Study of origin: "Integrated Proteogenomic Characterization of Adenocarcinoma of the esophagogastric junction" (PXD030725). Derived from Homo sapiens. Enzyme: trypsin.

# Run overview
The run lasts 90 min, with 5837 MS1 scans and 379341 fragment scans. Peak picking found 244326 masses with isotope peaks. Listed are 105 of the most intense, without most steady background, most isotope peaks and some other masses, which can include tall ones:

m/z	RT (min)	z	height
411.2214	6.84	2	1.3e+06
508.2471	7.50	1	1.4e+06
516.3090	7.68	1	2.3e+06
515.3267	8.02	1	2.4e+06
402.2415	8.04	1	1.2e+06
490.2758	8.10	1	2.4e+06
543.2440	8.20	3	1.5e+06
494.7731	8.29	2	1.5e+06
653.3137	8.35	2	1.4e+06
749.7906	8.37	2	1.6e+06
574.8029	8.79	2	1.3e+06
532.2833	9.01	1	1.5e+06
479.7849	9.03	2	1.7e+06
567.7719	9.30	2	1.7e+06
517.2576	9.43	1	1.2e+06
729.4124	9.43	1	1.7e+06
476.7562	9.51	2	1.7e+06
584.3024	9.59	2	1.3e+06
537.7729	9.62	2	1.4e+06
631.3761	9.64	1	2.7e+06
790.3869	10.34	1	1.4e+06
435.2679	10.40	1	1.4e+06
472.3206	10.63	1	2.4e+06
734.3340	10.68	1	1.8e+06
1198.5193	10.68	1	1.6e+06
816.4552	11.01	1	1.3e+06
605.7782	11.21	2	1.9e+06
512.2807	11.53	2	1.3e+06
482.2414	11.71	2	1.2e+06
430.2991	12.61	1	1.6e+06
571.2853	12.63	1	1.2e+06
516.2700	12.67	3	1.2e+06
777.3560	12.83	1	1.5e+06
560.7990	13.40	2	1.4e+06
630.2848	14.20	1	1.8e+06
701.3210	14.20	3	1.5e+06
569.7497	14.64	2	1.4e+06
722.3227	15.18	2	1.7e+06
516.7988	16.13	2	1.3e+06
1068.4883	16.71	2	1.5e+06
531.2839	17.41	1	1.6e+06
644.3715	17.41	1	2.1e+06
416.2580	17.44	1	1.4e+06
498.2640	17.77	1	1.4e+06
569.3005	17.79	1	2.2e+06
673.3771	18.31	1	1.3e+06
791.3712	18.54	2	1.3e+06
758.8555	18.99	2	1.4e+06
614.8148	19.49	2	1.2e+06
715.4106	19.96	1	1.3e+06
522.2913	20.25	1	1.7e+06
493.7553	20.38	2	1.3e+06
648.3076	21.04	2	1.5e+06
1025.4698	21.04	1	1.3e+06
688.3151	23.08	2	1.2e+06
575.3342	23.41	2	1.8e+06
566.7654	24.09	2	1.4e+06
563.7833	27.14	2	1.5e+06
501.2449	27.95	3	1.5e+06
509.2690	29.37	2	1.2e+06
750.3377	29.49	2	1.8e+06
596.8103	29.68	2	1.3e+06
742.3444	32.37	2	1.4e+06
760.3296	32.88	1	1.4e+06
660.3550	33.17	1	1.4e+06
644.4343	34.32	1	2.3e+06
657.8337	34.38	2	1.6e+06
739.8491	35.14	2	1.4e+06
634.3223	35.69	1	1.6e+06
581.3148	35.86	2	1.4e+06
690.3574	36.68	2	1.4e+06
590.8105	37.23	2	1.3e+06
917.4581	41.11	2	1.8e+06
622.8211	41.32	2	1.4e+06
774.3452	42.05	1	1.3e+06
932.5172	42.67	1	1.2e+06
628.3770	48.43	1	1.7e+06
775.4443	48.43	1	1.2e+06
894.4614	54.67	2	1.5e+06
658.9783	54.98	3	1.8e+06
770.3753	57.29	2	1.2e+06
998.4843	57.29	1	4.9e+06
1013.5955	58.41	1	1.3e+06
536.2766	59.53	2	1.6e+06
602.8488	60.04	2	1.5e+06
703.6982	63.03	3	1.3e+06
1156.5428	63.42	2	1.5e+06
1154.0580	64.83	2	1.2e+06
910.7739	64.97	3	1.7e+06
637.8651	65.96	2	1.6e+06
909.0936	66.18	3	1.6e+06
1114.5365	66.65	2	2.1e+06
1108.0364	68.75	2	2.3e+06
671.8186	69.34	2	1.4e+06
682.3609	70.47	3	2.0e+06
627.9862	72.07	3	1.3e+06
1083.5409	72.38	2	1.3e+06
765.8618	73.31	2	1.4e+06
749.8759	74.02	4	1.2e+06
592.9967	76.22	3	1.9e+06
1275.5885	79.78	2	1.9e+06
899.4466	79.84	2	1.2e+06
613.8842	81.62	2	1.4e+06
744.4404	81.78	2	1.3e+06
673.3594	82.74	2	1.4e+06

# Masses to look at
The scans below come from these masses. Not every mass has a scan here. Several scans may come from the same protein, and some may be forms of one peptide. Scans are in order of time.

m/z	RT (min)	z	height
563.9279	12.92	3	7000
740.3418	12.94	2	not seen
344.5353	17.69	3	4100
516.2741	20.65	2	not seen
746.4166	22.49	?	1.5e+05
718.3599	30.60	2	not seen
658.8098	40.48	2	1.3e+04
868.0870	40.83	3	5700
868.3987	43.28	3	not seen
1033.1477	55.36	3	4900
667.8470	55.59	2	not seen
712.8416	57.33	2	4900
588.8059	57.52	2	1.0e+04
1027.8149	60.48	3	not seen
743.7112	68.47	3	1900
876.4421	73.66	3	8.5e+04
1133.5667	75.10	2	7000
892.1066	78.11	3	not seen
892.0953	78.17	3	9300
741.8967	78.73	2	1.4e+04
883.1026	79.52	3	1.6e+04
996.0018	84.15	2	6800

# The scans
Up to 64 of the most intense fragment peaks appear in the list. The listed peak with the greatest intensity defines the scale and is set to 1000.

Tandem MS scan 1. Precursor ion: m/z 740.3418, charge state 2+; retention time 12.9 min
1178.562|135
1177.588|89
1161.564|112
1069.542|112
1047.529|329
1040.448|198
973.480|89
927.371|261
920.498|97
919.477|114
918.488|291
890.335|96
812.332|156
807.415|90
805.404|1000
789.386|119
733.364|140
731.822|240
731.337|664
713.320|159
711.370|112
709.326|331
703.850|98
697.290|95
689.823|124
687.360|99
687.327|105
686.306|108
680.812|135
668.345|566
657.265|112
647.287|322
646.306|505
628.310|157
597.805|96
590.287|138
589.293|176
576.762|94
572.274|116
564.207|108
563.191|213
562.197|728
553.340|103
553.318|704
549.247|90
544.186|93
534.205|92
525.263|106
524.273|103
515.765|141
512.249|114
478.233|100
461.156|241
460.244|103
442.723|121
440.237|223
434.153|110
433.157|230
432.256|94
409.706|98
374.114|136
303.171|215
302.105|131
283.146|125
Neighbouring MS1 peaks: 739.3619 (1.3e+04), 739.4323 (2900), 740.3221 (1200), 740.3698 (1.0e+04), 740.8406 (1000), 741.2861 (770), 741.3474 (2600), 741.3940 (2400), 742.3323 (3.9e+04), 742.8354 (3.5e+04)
Peptide call: TSDEEIHDLHQR
P(correct): 99%
Other candidates: none
Assigned peaks: y3 440.237 | y4 553.318 | y5 668.345 | y6 805.404 | y7 918.488 | y8 1047.529 | y8++ 524.273 | y10++ 646.306 | y11++ 689.823 | b4 433.157 | b5 562.197 | b7 812.332 | b8 927.371 | b9 1040.448 | y8-NH3++ 515.765 | y11-H2O++ 680.812 | b5-H2O 544.186 | b6-H2O 657.265 | a5 534.205 | precursor-H2O++ 731.337 | precursor-NH3++ 731.822

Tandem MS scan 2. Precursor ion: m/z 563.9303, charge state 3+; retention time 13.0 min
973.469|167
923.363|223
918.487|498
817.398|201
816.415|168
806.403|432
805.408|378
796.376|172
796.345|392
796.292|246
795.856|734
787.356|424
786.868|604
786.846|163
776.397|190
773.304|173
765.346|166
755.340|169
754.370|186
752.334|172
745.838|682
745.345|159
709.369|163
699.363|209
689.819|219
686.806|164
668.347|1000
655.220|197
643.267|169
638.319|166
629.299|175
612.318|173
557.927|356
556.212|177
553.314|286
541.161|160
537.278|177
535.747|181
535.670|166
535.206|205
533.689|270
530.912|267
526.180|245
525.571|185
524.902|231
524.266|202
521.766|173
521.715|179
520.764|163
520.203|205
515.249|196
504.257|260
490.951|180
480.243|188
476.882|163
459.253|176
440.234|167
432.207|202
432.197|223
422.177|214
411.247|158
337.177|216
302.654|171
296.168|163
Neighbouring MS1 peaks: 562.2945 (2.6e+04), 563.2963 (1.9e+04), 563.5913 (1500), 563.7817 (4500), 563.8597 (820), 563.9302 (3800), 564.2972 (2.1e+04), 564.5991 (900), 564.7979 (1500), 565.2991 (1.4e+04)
Relative to scan 1, this peptide measures about 210.10 Da heavier. Recurring here: scan 1's y3, y4, y5, y6, y7, y8++ and y11++. Moved by the same mass: scan 1's b4 to 643.267 (b6 here).
Peptide call: VET(-18.01)SDEEIHDLHQR
P(correct): 60%
Other candidates: VE(-18.01)TSDEEIHDLHQR, probability 25%
The fragments leave the site open.
Assigned peaks (top candidate): y3 440.234 | y4 553.314 | y5 668.347 | y6 805.408 | y7 918.487 | y8++ 524.266 | y11++ 689.819 | y13++ 795.856 | y13+++ 530.912 | b6 643.267 | y13-H2O++ 786.846 | y13-NH3++ 787.356 | precursor-H2O+++ 557.927

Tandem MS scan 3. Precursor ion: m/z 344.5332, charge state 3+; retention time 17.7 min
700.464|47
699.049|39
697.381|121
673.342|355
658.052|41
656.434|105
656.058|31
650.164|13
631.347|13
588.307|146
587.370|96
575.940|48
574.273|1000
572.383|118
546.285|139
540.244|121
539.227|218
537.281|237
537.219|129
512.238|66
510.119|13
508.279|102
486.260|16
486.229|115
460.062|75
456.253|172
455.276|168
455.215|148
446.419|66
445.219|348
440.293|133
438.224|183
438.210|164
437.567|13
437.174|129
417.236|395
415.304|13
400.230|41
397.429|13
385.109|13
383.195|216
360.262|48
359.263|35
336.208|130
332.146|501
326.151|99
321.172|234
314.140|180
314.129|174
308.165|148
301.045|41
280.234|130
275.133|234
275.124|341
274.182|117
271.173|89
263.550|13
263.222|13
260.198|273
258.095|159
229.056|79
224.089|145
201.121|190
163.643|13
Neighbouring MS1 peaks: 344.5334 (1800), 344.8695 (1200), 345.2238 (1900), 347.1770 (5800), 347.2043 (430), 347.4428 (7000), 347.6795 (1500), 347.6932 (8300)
Peptide call: HHGLEVVIK
P(correct): 95%
Other candidates: none
Assigned peaks: y2 260.198 | y3 359.263 | y5 587.370 | y6 700.464 | b2 275.124 | b3 332.146 | b5 574.273 | b6 673.342 | b3-H2O 314.140

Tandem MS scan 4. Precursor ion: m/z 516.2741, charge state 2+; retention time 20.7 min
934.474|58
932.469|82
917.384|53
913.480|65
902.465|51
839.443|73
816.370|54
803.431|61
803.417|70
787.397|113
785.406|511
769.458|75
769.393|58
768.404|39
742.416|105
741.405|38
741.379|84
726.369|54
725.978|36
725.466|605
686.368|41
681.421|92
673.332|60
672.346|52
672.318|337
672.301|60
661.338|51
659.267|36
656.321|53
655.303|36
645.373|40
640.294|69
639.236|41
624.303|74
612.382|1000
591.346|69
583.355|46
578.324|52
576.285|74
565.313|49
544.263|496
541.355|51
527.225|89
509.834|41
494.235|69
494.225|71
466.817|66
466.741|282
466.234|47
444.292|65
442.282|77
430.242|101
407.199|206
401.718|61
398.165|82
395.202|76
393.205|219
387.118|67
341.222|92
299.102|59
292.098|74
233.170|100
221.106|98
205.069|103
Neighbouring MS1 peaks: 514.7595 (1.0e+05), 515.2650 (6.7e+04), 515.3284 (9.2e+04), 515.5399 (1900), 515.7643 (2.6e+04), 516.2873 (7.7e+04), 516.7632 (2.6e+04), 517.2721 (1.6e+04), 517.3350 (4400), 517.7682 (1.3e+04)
Peptide call: VFLQHMTR
P(correct): 99%
Other candidates: none
Assigned peaks: y3 407.199 | y4 544.263 | y5 672.318 | y6 785.406 | y6++ 393.205 | y7 932.469 | y7++ 466.741 | y5-NH3 655.303

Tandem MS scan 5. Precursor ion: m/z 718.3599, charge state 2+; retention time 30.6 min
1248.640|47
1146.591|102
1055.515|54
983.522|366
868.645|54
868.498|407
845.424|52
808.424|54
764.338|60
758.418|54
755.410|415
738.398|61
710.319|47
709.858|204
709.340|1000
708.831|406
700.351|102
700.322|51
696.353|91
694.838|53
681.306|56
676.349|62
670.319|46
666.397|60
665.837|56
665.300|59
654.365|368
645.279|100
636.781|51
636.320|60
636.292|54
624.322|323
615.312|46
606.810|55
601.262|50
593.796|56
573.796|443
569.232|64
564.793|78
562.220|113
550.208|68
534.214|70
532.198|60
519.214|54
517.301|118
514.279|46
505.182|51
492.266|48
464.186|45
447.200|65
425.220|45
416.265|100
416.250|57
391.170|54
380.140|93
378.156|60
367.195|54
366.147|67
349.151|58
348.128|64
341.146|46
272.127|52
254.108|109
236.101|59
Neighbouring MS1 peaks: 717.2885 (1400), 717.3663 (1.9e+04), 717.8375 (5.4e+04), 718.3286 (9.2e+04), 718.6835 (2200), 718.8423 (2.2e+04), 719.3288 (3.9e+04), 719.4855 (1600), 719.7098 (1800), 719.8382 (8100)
Peptide call: STTYDLTHTLQR
P(correct): 99%
Other candidates: none
Assigned peaks: y3 416.265 | y4 517.301 | y5 654.365 | y6 755.410 | y7 868.498 | y8 983.522 | y8++ 492.266 | y9 1146.591 | y9++ 573.796 | y10++ 624.322 | b6 681.306 | y6-NH3 738.398 | y9-H2O++ 564.793 | y10-H2O++ 615.312 | y11-H2O++ 665.837 | b3-H2O 272.127 | b5-H2O 550.208 | b7-H2O 764.338 | int TYD 380.140

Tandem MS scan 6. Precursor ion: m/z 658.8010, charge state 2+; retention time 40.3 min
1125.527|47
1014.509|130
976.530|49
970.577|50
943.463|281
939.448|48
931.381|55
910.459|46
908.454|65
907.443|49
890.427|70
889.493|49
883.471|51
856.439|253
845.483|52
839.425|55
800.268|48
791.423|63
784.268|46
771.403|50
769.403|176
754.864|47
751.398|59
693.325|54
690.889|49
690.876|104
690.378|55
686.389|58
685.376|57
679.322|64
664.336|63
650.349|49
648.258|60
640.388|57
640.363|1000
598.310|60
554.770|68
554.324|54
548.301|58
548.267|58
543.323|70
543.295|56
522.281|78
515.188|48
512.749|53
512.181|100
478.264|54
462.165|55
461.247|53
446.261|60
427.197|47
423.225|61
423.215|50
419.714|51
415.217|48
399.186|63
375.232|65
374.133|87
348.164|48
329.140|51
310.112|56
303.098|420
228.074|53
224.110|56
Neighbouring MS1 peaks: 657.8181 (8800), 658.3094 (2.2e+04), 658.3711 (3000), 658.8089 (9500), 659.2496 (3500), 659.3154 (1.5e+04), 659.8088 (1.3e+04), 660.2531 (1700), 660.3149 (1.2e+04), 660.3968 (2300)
Peptide call: (+42.01)-MEASSEPPLDAK
P(correct): 99%
Other candidates: none
Assigned peaks: y4 446.261 | y5 543.323 | y6 640.363 | y7 769.403 | y8 856.439 | y9 943.463 | y10 1014.509 | b2 303.098 | b3 374.133 | y7-H2O 751.398 | y8-NH3 839.425 | y8-H2O++ 419.714 | y11-H2O 1125.527 | int PPLD 423.225

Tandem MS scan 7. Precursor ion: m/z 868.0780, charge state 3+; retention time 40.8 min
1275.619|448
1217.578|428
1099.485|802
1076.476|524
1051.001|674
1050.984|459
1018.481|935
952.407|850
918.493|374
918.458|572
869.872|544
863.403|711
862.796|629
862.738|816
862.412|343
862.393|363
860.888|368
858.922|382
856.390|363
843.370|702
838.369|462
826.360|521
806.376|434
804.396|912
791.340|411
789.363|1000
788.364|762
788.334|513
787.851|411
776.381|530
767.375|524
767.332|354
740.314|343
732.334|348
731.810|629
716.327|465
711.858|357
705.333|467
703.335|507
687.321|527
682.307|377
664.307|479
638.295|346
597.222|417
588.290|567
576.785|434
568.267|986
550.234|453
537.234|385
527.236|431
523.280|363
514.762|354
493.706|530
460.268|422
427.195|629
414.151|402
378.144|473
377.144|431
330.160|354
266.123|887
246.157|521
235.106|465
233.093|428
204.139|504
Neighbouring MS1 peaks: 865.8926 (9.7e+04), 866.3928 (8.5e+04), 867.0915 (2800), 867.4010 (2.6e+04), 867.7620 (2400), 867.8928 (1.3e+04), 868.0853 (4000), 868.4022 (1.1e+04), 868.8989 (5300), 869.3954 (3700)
Peptide call: GIDSEGHAANFVETEQIVHYNGSK
P(correct): 90%
Other candidates: none
Assigned peaks: y5 568.267 | y6 705.333 | y7 804.396 | y9++ 523.280 | y11 1275.619 | y16++ 918.458 | y19++ 1051.001 | b8 767.332 | b9 838.369 | b10 952.407 | b11 1099.485 | b11++ 550.234 | b13++ 664.307 | b16++ 843.370 | y6-H2O 687.321 | y9-NH3++ 514.762 | precursor-NH3+++ 862.393 | int GHA 266.123

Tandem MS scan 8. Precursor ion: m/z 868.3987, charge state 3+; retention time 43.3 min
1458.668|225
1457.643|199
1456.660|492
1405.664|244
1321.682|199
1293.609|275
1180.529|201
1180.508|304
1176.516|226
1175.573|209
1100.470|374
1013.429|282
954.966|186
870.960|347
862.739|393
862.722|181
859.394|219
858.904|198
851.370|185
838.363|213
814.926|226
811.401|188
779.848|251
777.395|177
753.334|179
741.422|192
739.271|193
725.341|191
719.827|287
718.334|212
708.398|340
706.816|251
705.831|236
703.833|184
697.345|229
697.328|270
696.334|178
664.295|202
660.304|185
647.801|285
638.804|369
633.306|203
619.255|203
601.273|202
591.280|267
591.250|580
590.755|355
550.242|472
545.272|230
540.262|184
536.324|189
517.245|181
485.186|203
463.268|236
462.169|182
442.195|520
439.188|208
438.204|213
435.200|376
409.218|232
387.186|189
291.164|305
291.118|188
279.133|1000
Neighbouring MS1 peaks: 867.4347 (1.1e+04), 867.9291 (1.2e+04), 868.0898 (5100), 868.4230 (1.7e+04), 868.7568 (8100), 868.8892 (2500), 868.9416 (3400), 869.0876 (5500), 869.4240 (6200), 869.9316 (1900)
Peptide call: GIDSEGHAANFVETEQIVHYN(+0.98)GSK
P(correct): 45%
Other candidates: none
Assigned peaks: y3 291.164 | y10 1175.573 | y11++ 638.804 | y12 1405.664 | b9 838.363 | b11++ 550.242 | b13++ 664.295 | b12-H2O 1180.529 | b12-NH3++ 591.250 | b22-H2O++ 1176.516 | precursor-NH3+++ 862.722

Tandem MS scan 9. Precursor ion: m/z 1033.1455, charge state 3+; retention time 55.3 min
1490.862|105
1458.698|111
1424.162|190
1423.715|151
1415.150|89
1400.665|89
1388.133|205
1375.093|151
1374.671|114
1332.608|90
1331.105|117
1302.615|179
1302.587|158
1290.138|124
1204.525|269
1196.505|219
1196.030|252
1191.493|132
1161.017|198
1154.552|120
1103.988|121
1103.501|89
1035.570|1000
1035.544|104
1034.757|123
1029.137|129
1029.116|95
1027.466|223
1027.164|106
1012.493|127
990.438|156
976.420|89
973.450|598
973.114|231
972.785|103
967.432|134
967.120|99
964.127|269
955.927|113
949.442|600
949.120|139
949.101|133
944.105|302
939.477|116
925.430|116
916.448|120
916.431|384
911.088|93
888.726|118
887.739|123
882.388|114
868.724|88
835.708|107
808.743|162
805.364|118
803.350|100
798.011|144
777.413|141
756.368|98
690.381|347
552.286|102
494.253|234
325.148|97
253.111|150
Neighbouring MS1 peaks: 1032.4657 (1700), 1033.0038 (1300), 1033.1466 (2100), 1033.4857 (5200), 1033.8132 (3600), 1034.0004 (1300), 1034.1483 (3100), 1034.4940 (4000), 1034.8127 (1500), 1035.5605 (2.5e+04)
Peptide call: ESGYM(+15.99)HIQC(+57.02)TKPDTVGSALNDSPVGLAAY
P(correct): 80%
Other candidates: ESGYMHIQC(+57.02)TKP(+15.99)DTVGSALNDSPVGLAAY, probability 5%
The fragments leave the site open.
Assigned peaks (top candidate): y5 494.253 | y7 690.381 | y8 777.413 | b15++ 882.388 | b20++ 1103.501 | b21++ 1161.017 | b22++ 1204.525 | b24++ 1302.587 | b25++ 1331.105 | b28++ 1458.698 | b22-NH3++ 1196.030 | precursor-NH3+++ 1027.466

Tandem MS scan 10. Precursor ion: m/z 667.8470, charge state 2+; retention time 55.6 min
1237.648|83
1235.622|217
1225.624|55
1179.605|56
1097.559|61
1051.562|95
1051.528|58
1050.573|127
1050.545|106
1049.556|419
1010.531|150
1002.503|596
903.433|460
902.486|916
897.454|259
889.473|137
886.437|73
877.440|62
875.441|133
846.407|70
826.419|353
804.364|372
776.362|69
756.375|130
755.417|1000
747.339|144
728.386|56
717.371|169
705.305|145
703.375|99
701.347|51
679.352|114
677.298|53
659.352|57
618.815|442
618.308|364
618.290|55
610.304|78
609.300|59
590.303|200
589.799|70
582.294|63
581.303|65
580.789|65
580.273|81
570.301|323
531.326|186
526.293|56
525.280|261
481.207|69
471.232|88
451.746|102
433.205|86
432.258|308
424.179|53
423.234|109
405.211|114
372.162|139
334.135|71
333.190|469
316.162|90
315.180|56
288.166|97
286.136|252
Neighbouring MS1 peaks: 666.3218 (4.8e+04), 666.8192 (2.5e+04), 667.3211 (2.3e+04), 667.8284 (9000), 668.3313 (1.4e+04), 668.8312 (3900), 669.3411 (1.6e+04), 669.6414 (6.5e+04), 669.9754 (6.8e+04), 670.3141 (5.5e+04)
Peptide call: VGEFFSHVVWK
P(correct): 99%
Other candidates: none
Assigned peaks: y2 333.190 | y3 432.258 | y4 531.326 | y6 755.417 | y7 902.486 | y7++ 451.746 | y8 1049.556 | y8++ 525.280 | y9++ 589.799 | y10 1235.622 | y10++ 618.308 | b3 286.136 | b4 433.205 | b5 580.273 | b7 804.364 | b8 903.433 | b9 1002.503 | y2-H2O 315.180 | y2-NH3 316.162 | y9-H2O++ 580.789 | y10-H2O++ 609.300 | a4 405.211 | a8 875.441 | int SHVV 423.234 | int FSHV 471.232 | int GEFF 481.207 | y10++ isotope 618.815

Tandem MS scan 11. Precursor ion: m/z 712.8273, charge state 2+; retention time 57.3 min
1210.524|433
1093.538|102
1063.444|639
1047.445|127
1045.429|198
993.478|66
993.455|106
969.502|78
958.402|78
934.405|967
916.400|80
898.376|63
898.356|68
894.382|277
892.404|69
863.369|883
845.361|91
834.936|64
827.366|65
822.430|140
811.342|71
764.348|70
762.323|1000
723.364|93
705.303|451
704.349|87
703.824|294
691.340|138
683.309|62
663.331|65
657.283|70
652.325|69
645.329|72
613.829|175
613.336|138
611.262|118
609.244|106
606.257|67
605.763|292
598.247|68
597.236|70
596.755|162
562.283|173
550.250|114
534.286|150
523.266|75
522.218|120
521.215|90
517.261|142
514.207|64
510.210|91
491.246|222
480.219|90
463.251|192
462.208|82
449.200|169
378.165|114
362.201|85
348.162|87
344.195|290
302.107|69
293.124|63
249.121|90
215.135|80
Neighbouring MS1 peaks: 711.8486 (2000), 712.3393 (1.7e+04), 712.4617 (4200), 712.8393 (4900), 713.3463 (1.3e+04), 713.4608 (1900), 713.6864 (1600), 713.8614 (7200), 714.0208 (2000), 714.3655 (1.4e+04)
Peptide call: LTFEATGPSHMSF
P(correct): 99%
Other candidates: none
Assigned peaks: y4 521.215 | y6 705.303 | y7 762.323 | y8 863.369 | y9 934.405 | y10 1063.444 | y11 1210.524 | y11++ 605.763 | b3 362.201 | b4 491.246 | b5 562.283 | b6 663.331 | y8-H2O 845.361 | y9-H2O 916.400 | y10-H2O 1045.429 | y11-H2O++ 596.755 | b3-H2O 344.195 | b6-H2O 645.329 | a4 463.251 | a5 534.286 | precursor-H2O++ 703.824 | int TF 249.121 | int TFE 378.165 | int TFEA 449.200

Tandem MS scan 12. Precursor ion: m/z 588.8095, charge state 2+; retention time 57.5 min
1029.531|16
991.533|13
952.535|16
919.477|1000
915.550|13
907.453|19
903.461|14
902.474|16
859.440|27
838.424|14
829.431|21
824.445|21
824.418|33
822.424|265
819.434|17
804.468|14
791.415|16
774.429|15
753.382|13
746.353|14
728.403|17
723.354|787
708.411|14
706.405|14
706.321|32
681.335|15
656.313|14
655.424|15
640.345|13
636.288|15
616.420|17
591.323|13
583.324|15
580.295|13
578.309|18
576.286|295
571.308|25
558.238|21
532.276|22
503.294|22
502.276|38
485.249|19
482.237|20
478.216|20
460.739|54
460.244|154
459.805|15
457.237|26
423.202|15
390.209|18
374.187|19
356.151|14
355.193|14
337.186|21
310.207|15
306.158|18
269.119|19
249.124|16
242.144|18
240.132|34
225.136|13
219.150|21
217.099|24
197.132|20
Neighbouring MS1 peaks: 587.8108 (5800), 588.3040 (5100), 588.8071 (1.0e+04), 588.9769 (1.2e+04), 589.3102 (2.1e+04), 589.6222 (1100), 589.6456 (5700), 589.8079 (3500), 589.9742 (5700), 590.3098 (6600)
Peptide call: GSIPVFWSQR
P(correct): 99%
Other candidates: none
Assigned peaks: y3 390.209 | y4 576.286 | y5 723.354 | y6 822.424 | y7 919.477 | y7++ 460.244 | b4 355.193 | y5-NH3 706.321 | b3-H2O 240.132 | b4-H2O 337.186 | b6-H2O 583.324 | precursor-NH3++ 580.295

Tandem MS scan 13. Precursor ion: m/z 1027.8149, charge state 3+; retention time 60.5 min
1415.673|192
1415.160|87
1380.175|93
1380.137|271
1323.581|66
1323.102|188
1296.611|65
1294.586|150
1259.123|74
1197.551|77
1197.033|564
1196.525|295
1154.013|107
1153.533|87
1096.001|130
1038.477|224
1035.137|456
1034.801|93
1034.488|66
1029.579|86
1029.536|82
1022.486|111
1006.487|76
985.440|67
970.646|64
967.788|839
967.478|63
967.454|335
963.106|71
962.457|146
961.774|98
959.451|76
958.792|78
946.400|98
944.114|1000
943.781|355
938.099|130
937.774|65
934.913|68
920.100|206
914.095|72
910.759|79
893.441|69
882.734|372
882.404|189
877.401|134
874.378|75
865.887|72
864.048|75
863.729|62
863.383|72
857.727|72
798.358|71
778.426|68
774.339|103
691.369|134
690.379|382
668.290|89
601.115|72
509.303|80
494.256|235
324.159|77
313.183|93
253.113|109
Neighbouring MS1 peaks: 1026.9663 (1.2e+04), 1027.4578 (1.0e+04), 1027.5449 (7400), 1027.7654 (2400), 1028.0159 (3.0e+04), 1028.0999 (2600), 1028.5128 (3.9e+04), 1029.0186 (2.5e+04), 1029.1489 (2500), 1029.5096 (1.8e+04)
Peptide call: ESGYMHIQC(+57.02)TKPDTVGSALNDSPVGLAAY
P(correct): 90%
Other candidates: none
Assigned peaks: y2 253.113 | y3 324.159 | y5 494.256 | y7 690.379 | y10 1006.487 | b8 946.400 | b11++ 668.290 | b13++ 774.339 | b15++ 874.378 | b19++ 1038.477 | b22++ 1196.525 | b24++ 1294.586 | b25++ 1323.102 | b27++ 1415.160 | b15-NH3++ 865.887 | int PVGLAA 509.303 | b22++ isotope 1197.033 | b27++ isotope 1415.673

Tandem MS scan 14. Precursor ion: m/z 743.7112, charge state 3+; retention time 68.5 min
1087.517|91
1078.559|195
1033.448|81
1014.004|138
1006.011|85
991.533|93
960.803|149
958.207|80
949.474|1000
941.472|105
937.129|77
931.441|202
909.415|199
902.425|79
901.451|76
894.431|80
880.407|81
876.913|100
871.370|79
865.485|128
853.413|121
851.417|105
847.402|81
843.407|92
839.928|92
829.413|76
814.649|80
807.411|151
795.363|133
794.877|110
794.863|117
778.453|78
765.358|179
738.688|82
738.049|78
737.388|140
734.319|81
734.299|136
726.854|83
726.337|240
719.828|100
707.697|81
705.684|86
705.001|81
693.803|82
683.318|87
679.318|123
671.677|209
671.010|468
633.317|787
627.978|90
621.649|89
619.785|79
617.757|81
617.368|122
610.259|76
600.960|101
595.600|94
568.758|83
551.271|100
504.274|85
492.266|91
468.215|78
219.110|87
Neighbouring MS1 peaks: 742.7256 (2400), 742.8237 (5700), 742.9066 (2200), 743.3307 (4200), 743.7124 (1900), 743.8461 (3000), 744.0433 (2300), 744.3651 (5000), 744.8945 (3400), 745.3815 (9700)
Peptide call: FALPVLHGFITMHSC(+57.02)SINGK
P(correct): 90%
Other candidates: none
Assigned peaks: y7 765.358 | y8 902.425 | y9 1033.448 | y13++ 726.337 | y14++ 794.877 | y15++ 851.417 | y17++ 949.474 | y17+++ 633.317 | y18++ 1006.011 | y18+++ 671.010 | b2 219.110 | b7 778.453 | precursor-NH3+++ 738.049

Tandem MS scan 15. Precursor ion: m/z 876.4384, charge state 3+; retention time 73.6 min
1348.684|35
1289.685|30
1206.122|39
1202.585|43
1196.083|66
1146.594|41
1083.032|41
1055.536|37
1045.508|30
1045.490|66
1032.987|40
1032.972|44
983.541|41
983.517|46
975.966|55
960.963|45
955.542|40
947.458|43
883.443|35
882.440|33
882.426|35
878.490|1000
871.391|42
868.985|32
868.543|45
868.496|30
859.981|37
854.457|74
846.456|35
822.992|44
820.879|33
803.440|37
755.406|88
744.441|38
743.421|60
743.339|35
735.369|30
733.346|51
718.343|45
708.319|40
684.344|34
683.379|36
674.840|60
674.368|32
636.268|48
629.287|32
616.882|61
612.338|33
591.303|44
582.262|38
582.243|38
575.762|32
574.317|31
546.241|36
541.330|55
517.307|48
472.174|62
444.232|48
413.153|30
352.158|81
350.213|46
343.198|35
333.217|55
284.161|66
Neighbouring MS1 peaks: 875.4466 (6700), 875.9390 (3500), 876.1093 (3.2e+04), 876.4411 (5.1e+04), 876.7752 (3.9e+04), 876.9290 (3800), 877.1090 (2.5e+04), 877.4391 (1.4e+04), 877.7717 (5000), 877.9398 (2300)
Relative to scan 5, this peptide measures about 1191.59 Da heavier. Shared peaks include that scan's y4, y6, y7, y8 and y9.
Peptide call: HVLNVDGFYFSTTYDLTHTLQR
P(correct): 99%
Other candidates: none
Assigned peaks: y4 517.307 | y6 755.406 | y7 868.496 | y8 983.517 | y9 1146.594 | y11 1348.684 | y11++ 674.840 | y17++ 1032.987 | y20++ 1196.083 | b3 350.213 | b7 735.369 | b8 882.440 | b9 1045.508 | b7-NH3 718.343 | b15-H2O++ 871.391 | b8 isotope 883.443

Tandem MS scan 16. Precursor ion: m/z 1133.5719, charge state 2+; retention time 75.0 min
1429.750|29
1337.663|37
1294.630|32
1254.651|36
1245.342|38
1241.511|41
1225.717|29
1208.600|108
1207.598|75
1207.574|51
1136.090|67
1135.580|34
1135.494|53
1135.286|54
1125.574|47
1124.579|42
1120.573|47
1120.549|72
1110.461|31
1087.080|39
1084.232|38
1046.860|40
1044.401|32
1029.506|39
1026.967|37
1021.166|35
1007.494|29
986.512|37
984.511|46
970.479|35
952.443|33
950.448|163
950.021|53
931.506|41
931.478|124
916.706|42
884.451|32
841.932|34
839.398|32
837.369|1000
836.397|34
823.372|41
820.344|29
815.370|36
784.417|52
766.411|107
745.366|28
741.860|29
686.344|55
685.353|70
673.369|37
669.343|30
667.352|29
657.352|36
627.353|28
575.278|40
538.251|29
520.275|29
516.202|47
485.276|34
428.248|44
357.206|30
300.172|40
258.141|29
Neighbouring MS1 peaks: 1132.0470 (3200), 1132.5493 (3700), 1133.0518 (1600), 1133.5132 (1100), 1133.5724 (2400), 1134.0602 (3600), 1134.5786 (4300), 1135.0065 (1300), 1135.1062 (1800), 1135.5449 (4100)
Peptide call: ASVVAQEVFQSGIIPSDTDFR
P(correct): 90%
Other candidates: none
Assigned peaks: y4 538.251 | y7 837.369 | y8 950.448 | y10 1120.573 | y11 1207.598 | y13++ 741.860 | b3 258.141 | b4 357.206 | b5 428.248 | b7 685.353 | b8 784.417 | b9 931.478 | b14 1429.750 | y7-NH3 820.344 | b7-H2O 667.352 | b8-H2O 766.411 | a7 657.352 | precursor-H2O++ 1124.579 | y11 isotope 1208.600

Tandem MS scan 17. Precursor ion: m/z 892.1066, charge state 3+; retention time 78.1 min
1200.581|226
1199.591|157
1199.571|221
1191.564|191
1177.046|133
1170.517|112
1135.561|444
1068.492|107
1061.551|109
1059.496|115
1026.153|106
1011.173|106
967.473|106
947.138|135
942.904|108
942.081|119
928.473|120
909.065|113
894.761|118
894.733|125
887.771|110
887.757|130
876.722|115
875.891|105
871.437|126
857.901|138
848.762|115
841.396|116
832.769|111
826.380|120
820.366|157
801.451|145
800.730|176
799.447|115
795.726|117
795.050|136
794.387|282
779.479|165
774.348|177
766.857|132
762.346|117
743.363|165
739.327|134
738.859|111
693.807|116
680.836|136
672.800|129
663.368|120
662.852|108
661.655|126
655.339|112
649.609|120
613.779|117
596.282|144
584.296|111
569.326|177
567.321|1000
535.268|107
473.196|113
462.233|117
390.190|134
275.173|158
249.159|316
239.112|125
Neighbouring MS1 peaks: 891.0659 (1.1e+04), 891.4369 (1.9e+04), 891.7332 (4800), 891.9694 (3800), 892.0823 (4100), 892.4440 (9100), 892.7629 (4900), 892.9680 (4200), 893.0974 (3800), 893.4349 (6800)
Peptide call: YIQGGDWGSLIC(+57.02)TNMAQLVPSHVK
P(correct): 85%
Other candidates: none
Assigned peaks: y5 567.321 | y7 779.479 | y12++ 662.852 | y21++ 1135.561 | y22++ 1199.591 | b4 462.233 | b7 820.366 | b10-H2O 1059.496 | a2 249.159

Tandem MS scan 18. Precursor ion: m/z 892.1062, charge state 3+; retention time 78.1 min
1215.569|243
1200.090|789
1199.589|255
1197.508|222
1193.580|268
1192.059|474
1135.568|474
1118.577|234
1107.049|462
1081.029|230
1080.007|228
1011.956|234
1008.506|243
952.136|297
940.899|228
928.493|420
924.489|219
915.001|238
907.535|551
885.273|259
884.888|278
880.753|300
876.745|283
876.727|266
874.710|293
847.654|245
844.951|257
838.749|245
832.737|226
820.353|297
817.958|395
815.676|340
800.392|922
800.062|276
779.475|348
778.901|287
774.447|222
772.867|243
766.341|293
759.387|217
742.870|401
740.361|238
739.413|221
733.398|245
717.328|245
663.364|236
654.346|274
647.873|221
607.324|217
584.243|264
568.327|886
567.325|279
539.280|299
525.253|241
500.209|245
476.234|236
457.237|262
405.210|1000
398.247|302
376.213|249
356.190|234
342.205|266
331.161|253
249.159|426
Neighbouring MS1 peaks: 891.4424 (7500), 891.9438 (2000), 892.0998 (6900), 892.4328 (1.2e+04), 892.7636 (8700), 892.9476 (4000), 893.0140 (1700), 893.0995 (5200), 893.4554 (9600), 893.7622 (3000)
Same precursor as scan 17 and at about the same time. The peaks in common include scan 17's b7, y5, y7, y21++ and y22++.
Peptide call: YIQGGDWGSLIC(+57.02)TNMAQLVPSHVK
P(correct): 90%
Other candidates: none
Assigned peaks: y5 567.325 | y7 779.475 | y8 907.535 | y13++ 742.870 | y20++ 1107.049 | y21++ 1135.568 | y22++ 1199.589 | y22+++ 800.062 | b3 405.210 | b7 820.353 | y12-NH3++ 654.346 | a2 249.159 | int IQGG 356.190

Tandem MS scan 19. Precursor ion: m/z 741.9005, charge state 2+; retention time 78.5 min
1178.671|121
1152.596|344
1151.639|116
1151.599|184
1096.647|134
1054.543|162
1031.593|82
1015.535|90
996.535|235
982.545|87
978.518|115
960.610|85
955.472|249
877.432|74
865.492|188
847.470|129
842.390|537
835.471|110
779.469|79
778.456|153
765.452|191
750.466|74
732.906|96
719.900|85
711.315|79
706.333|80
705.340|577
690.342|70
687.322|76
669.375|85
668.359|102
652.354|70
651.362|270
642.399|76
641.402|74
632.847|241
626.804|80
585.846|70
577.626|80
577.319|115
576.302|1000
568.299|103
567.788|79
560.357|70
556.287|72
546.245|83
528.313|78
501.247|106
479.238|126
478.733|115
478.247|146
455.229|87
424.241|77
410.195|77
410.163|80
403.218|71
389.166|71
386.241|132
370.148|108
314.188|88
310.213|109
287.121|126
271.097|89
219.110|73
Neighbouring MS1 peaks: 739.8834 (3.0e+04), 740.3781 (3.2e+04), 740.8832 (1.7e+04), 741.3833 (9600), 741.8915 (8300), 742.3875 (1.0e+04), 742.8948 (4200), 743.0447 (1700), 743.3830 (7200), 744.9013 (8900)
Against scan 14, the neutral mass is about 746.33 Da lighter. Shared peaks include scan 14's b2 and b7. Shifted by that mass, divided by the ion's charge: scan 14's y9 to 287.121 (y2 here), y15++ to 478.247 (y8++ here), y17++ to 576.302 (y10++ here), y18++ to 632.847 (y11++ here).
Peptide call: FALPVLHGFITMH
P(correct): 99%
Other candidates: none
Assigned peaks: y2 287.121 | y4 501.247 | y6 705.340 | y7 842.390 | y8 955.472 | y8++ 478.247 | y9 1054.543 | y10 1151.599 | y10++ 576.302 | y11++ 632.847 | y12++ 668.359 | b2 219.110 | b5 528.313 | b6 641.402 | b7 778.456 | b8 835.471 | b9 982.545 | y3-H2O 370.148 | y6-H2O 687.322 | b3-H2O 314.188 | b11-H2O 1178.671 | a7 750.466 | precursor-H2O++ 732.906 | int LPV 310.213 | int PVLHGF 651.362

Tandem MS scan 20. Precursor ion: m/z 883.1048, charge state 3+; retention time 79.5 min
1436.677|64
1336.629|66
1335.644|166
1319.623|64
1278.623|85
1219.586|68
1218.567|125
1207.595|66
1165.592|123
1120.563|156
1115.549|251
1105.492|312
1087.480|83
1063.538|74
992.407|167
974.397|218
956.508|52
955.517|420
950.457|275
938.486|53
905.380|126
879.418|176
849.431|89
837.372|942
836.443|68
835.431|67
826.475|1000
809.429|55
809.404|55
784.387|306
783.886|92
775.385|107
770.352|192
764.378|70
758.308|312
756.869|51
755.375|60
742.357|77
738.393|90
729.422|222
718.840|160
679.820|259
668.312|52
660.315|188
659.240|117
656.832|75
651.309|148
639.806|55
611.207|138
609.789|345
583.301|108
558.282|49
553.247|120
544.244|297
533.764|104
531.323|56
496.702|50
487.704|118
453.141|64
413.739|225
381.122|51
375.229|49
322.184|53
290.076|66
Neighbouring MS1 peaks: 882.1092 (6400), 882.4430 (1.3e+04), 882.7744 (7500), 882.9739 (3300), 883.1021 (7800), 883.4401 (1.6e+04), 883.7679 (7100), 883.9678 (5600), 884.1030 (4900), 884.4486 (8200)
Relative to scan 16, the neutral mass is about 381.16 Da heavier. Shared peaks include scan 16's y7, y8, y10 and y11. Shifted by that mass: scan 16's b5 to 809.429 (b8 here), b8 to 1165.592 (b11 here).
Peptide call: HPFASVVAQEVFQSGIIPSDTDFR
P(correct): 90%
Other candidates: none
Assigned peaks: y2 322.184 | y7 837.372 | y8 950.457 | y9 1063.538 | y10 1120.563 | y11 1207.595 | y12 1335.644 | b7 738.393 | b8 809.429 | b10++ 533.764 | b11 1165.592 | b11++ 583.301 | b12++ 656.832 | b14++ 764.378 | b16++ 849.431 | b14-H2O++ 755.375 | b15-H2O++ 783.886 | b15-NH3++ 784.387

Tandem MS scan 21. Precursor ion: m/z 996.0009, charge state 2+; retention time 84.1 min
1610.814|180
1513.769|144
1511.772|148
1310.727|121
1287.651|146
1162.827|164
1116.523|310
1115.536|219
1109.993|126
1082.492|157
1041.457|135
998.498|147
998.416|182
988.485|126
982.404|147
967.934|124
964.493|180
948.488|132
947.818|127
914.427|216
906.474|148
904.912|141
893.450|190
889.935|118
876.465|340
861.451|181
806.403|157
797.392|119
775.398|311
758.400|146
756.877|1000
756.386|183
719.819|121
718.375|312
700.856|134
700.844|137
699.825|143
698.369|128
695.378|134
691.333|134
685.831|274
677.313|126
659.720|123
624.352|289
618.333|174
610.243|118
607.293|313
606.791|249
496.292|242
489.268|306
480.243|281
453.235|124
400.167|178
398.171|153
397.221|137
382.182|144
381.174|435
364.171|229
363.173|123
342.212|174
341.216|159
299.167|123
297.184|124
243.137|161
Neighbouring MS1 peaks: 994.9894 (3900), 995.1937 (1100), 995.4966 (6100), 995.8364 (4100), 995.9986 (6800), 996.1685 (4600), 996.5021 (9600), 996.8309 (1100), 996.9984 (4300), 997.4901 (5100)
Peptide call: ELVFQTGPENPWLVQAY
P(correct): 75%
Other candidates: none
Assigned peaks: y3 381.174 | y4 480.243 | y7 876.465 | b2 243.137 | b4 489.268 | b6 718.375 | b7 775.398 | b10 1115.536 | b13 1511.772 | b14 1610.814 | int LVQ 341.216 | int PWL 397.221 | int PWLV 496.292 | int PWLVQ 624.352

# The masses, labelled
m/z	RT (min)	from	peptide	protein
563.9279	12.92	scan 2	VET(-18.01)SDEEIHDLHQR (site uncertain)	EPHX1
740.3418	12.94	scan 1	TSDEEIHDLHQR	EPHX1
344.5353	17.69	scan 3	HHGLEVVIK	USF1
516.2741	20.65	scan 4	VFLQHMTR	ERMP1
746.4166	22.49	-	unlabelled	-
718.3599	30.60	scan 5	STTYDLTHTLQR	SACM1L
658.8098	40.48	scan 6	(+42.01)-MEASSEPPLDAK	COMMD6
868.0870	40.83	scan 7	GIDSEGHAANFVETEQIVHYNGSK	SACM1L
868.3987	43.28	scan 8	GIDSEGHAANFVETEQIVHYN(+0.98)GSK (only a guess)	SACM1L, if the peptide is right
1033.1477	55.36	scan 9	ESGYM(+15.99)HIQC(+57.02)TKPDTVGSALNDSPVGLAAY (site uncertain)	EPHX1
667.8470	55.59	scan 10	VGEFFSHVVWK	SACM1L
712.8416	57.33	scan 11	LTFEATGPSHMSF	ERMP1
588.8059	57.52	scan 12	GSIPVFWSQR	SACM1L
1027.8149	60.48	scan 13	ESGYMHIQC(+57.02)TKPDTVGSALNDSPVGLAAY	EPHX1
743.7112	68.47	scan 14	FALPVLHGFITMHSC(+57.02)SINGK	SACM1L
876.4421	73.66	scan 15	HVLNVDGFYFSTTYDLTHTLQR	SACM1L
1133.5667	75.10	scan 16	ASVVAQEVFQSGIIPSDTDFR	ERMP1
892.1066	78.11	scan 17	YIQGGDWGSLIC(+57.02)TNMAQLVPSHVK	EPHX1
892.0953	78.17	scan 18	YIQGGDWGSLIC(+57.02)TNMAQLVPSHVK	EPHX1
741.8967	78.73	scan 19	FALPVLHGFITMH	SACM1L
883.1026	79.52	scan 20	HPFASVVAQEVFQSGIIPSDTDFR	ERMP1
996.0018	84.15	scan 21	ELVFQTGPENPWLVQAY (uncertain)	ERMP1, if the peptide is right

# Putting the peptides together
- Scans 1, 2, 9, 13, 17 and 18: 4 peptides of Epoxide hydrolase 1 (EPHX1, P07099). These scans cover residues 53-66, 221-244 and 296-324 of its 455 residues.
- Scans 4, 11, 16 and 20: 4 peptides of Endoplasmic reticulum metallopeptidase 1 (ERMP1, Q7Z2K6). These scans cover residues 308-331, 686-693 and 790-802 of its 904 residues. Scan 21 may belong here too.
- Scans 5, 7, 10, 12, 14, 15 and 19: 7 peptides of Phosphatidylinositol-3-phosphatase SAC1 (SACM1L, Q9NTJ5). These scans cover residues 81-91, 124-145, 185-204, 227-250 and 258-267 of its 587 residues. Scan 8 may belong here too.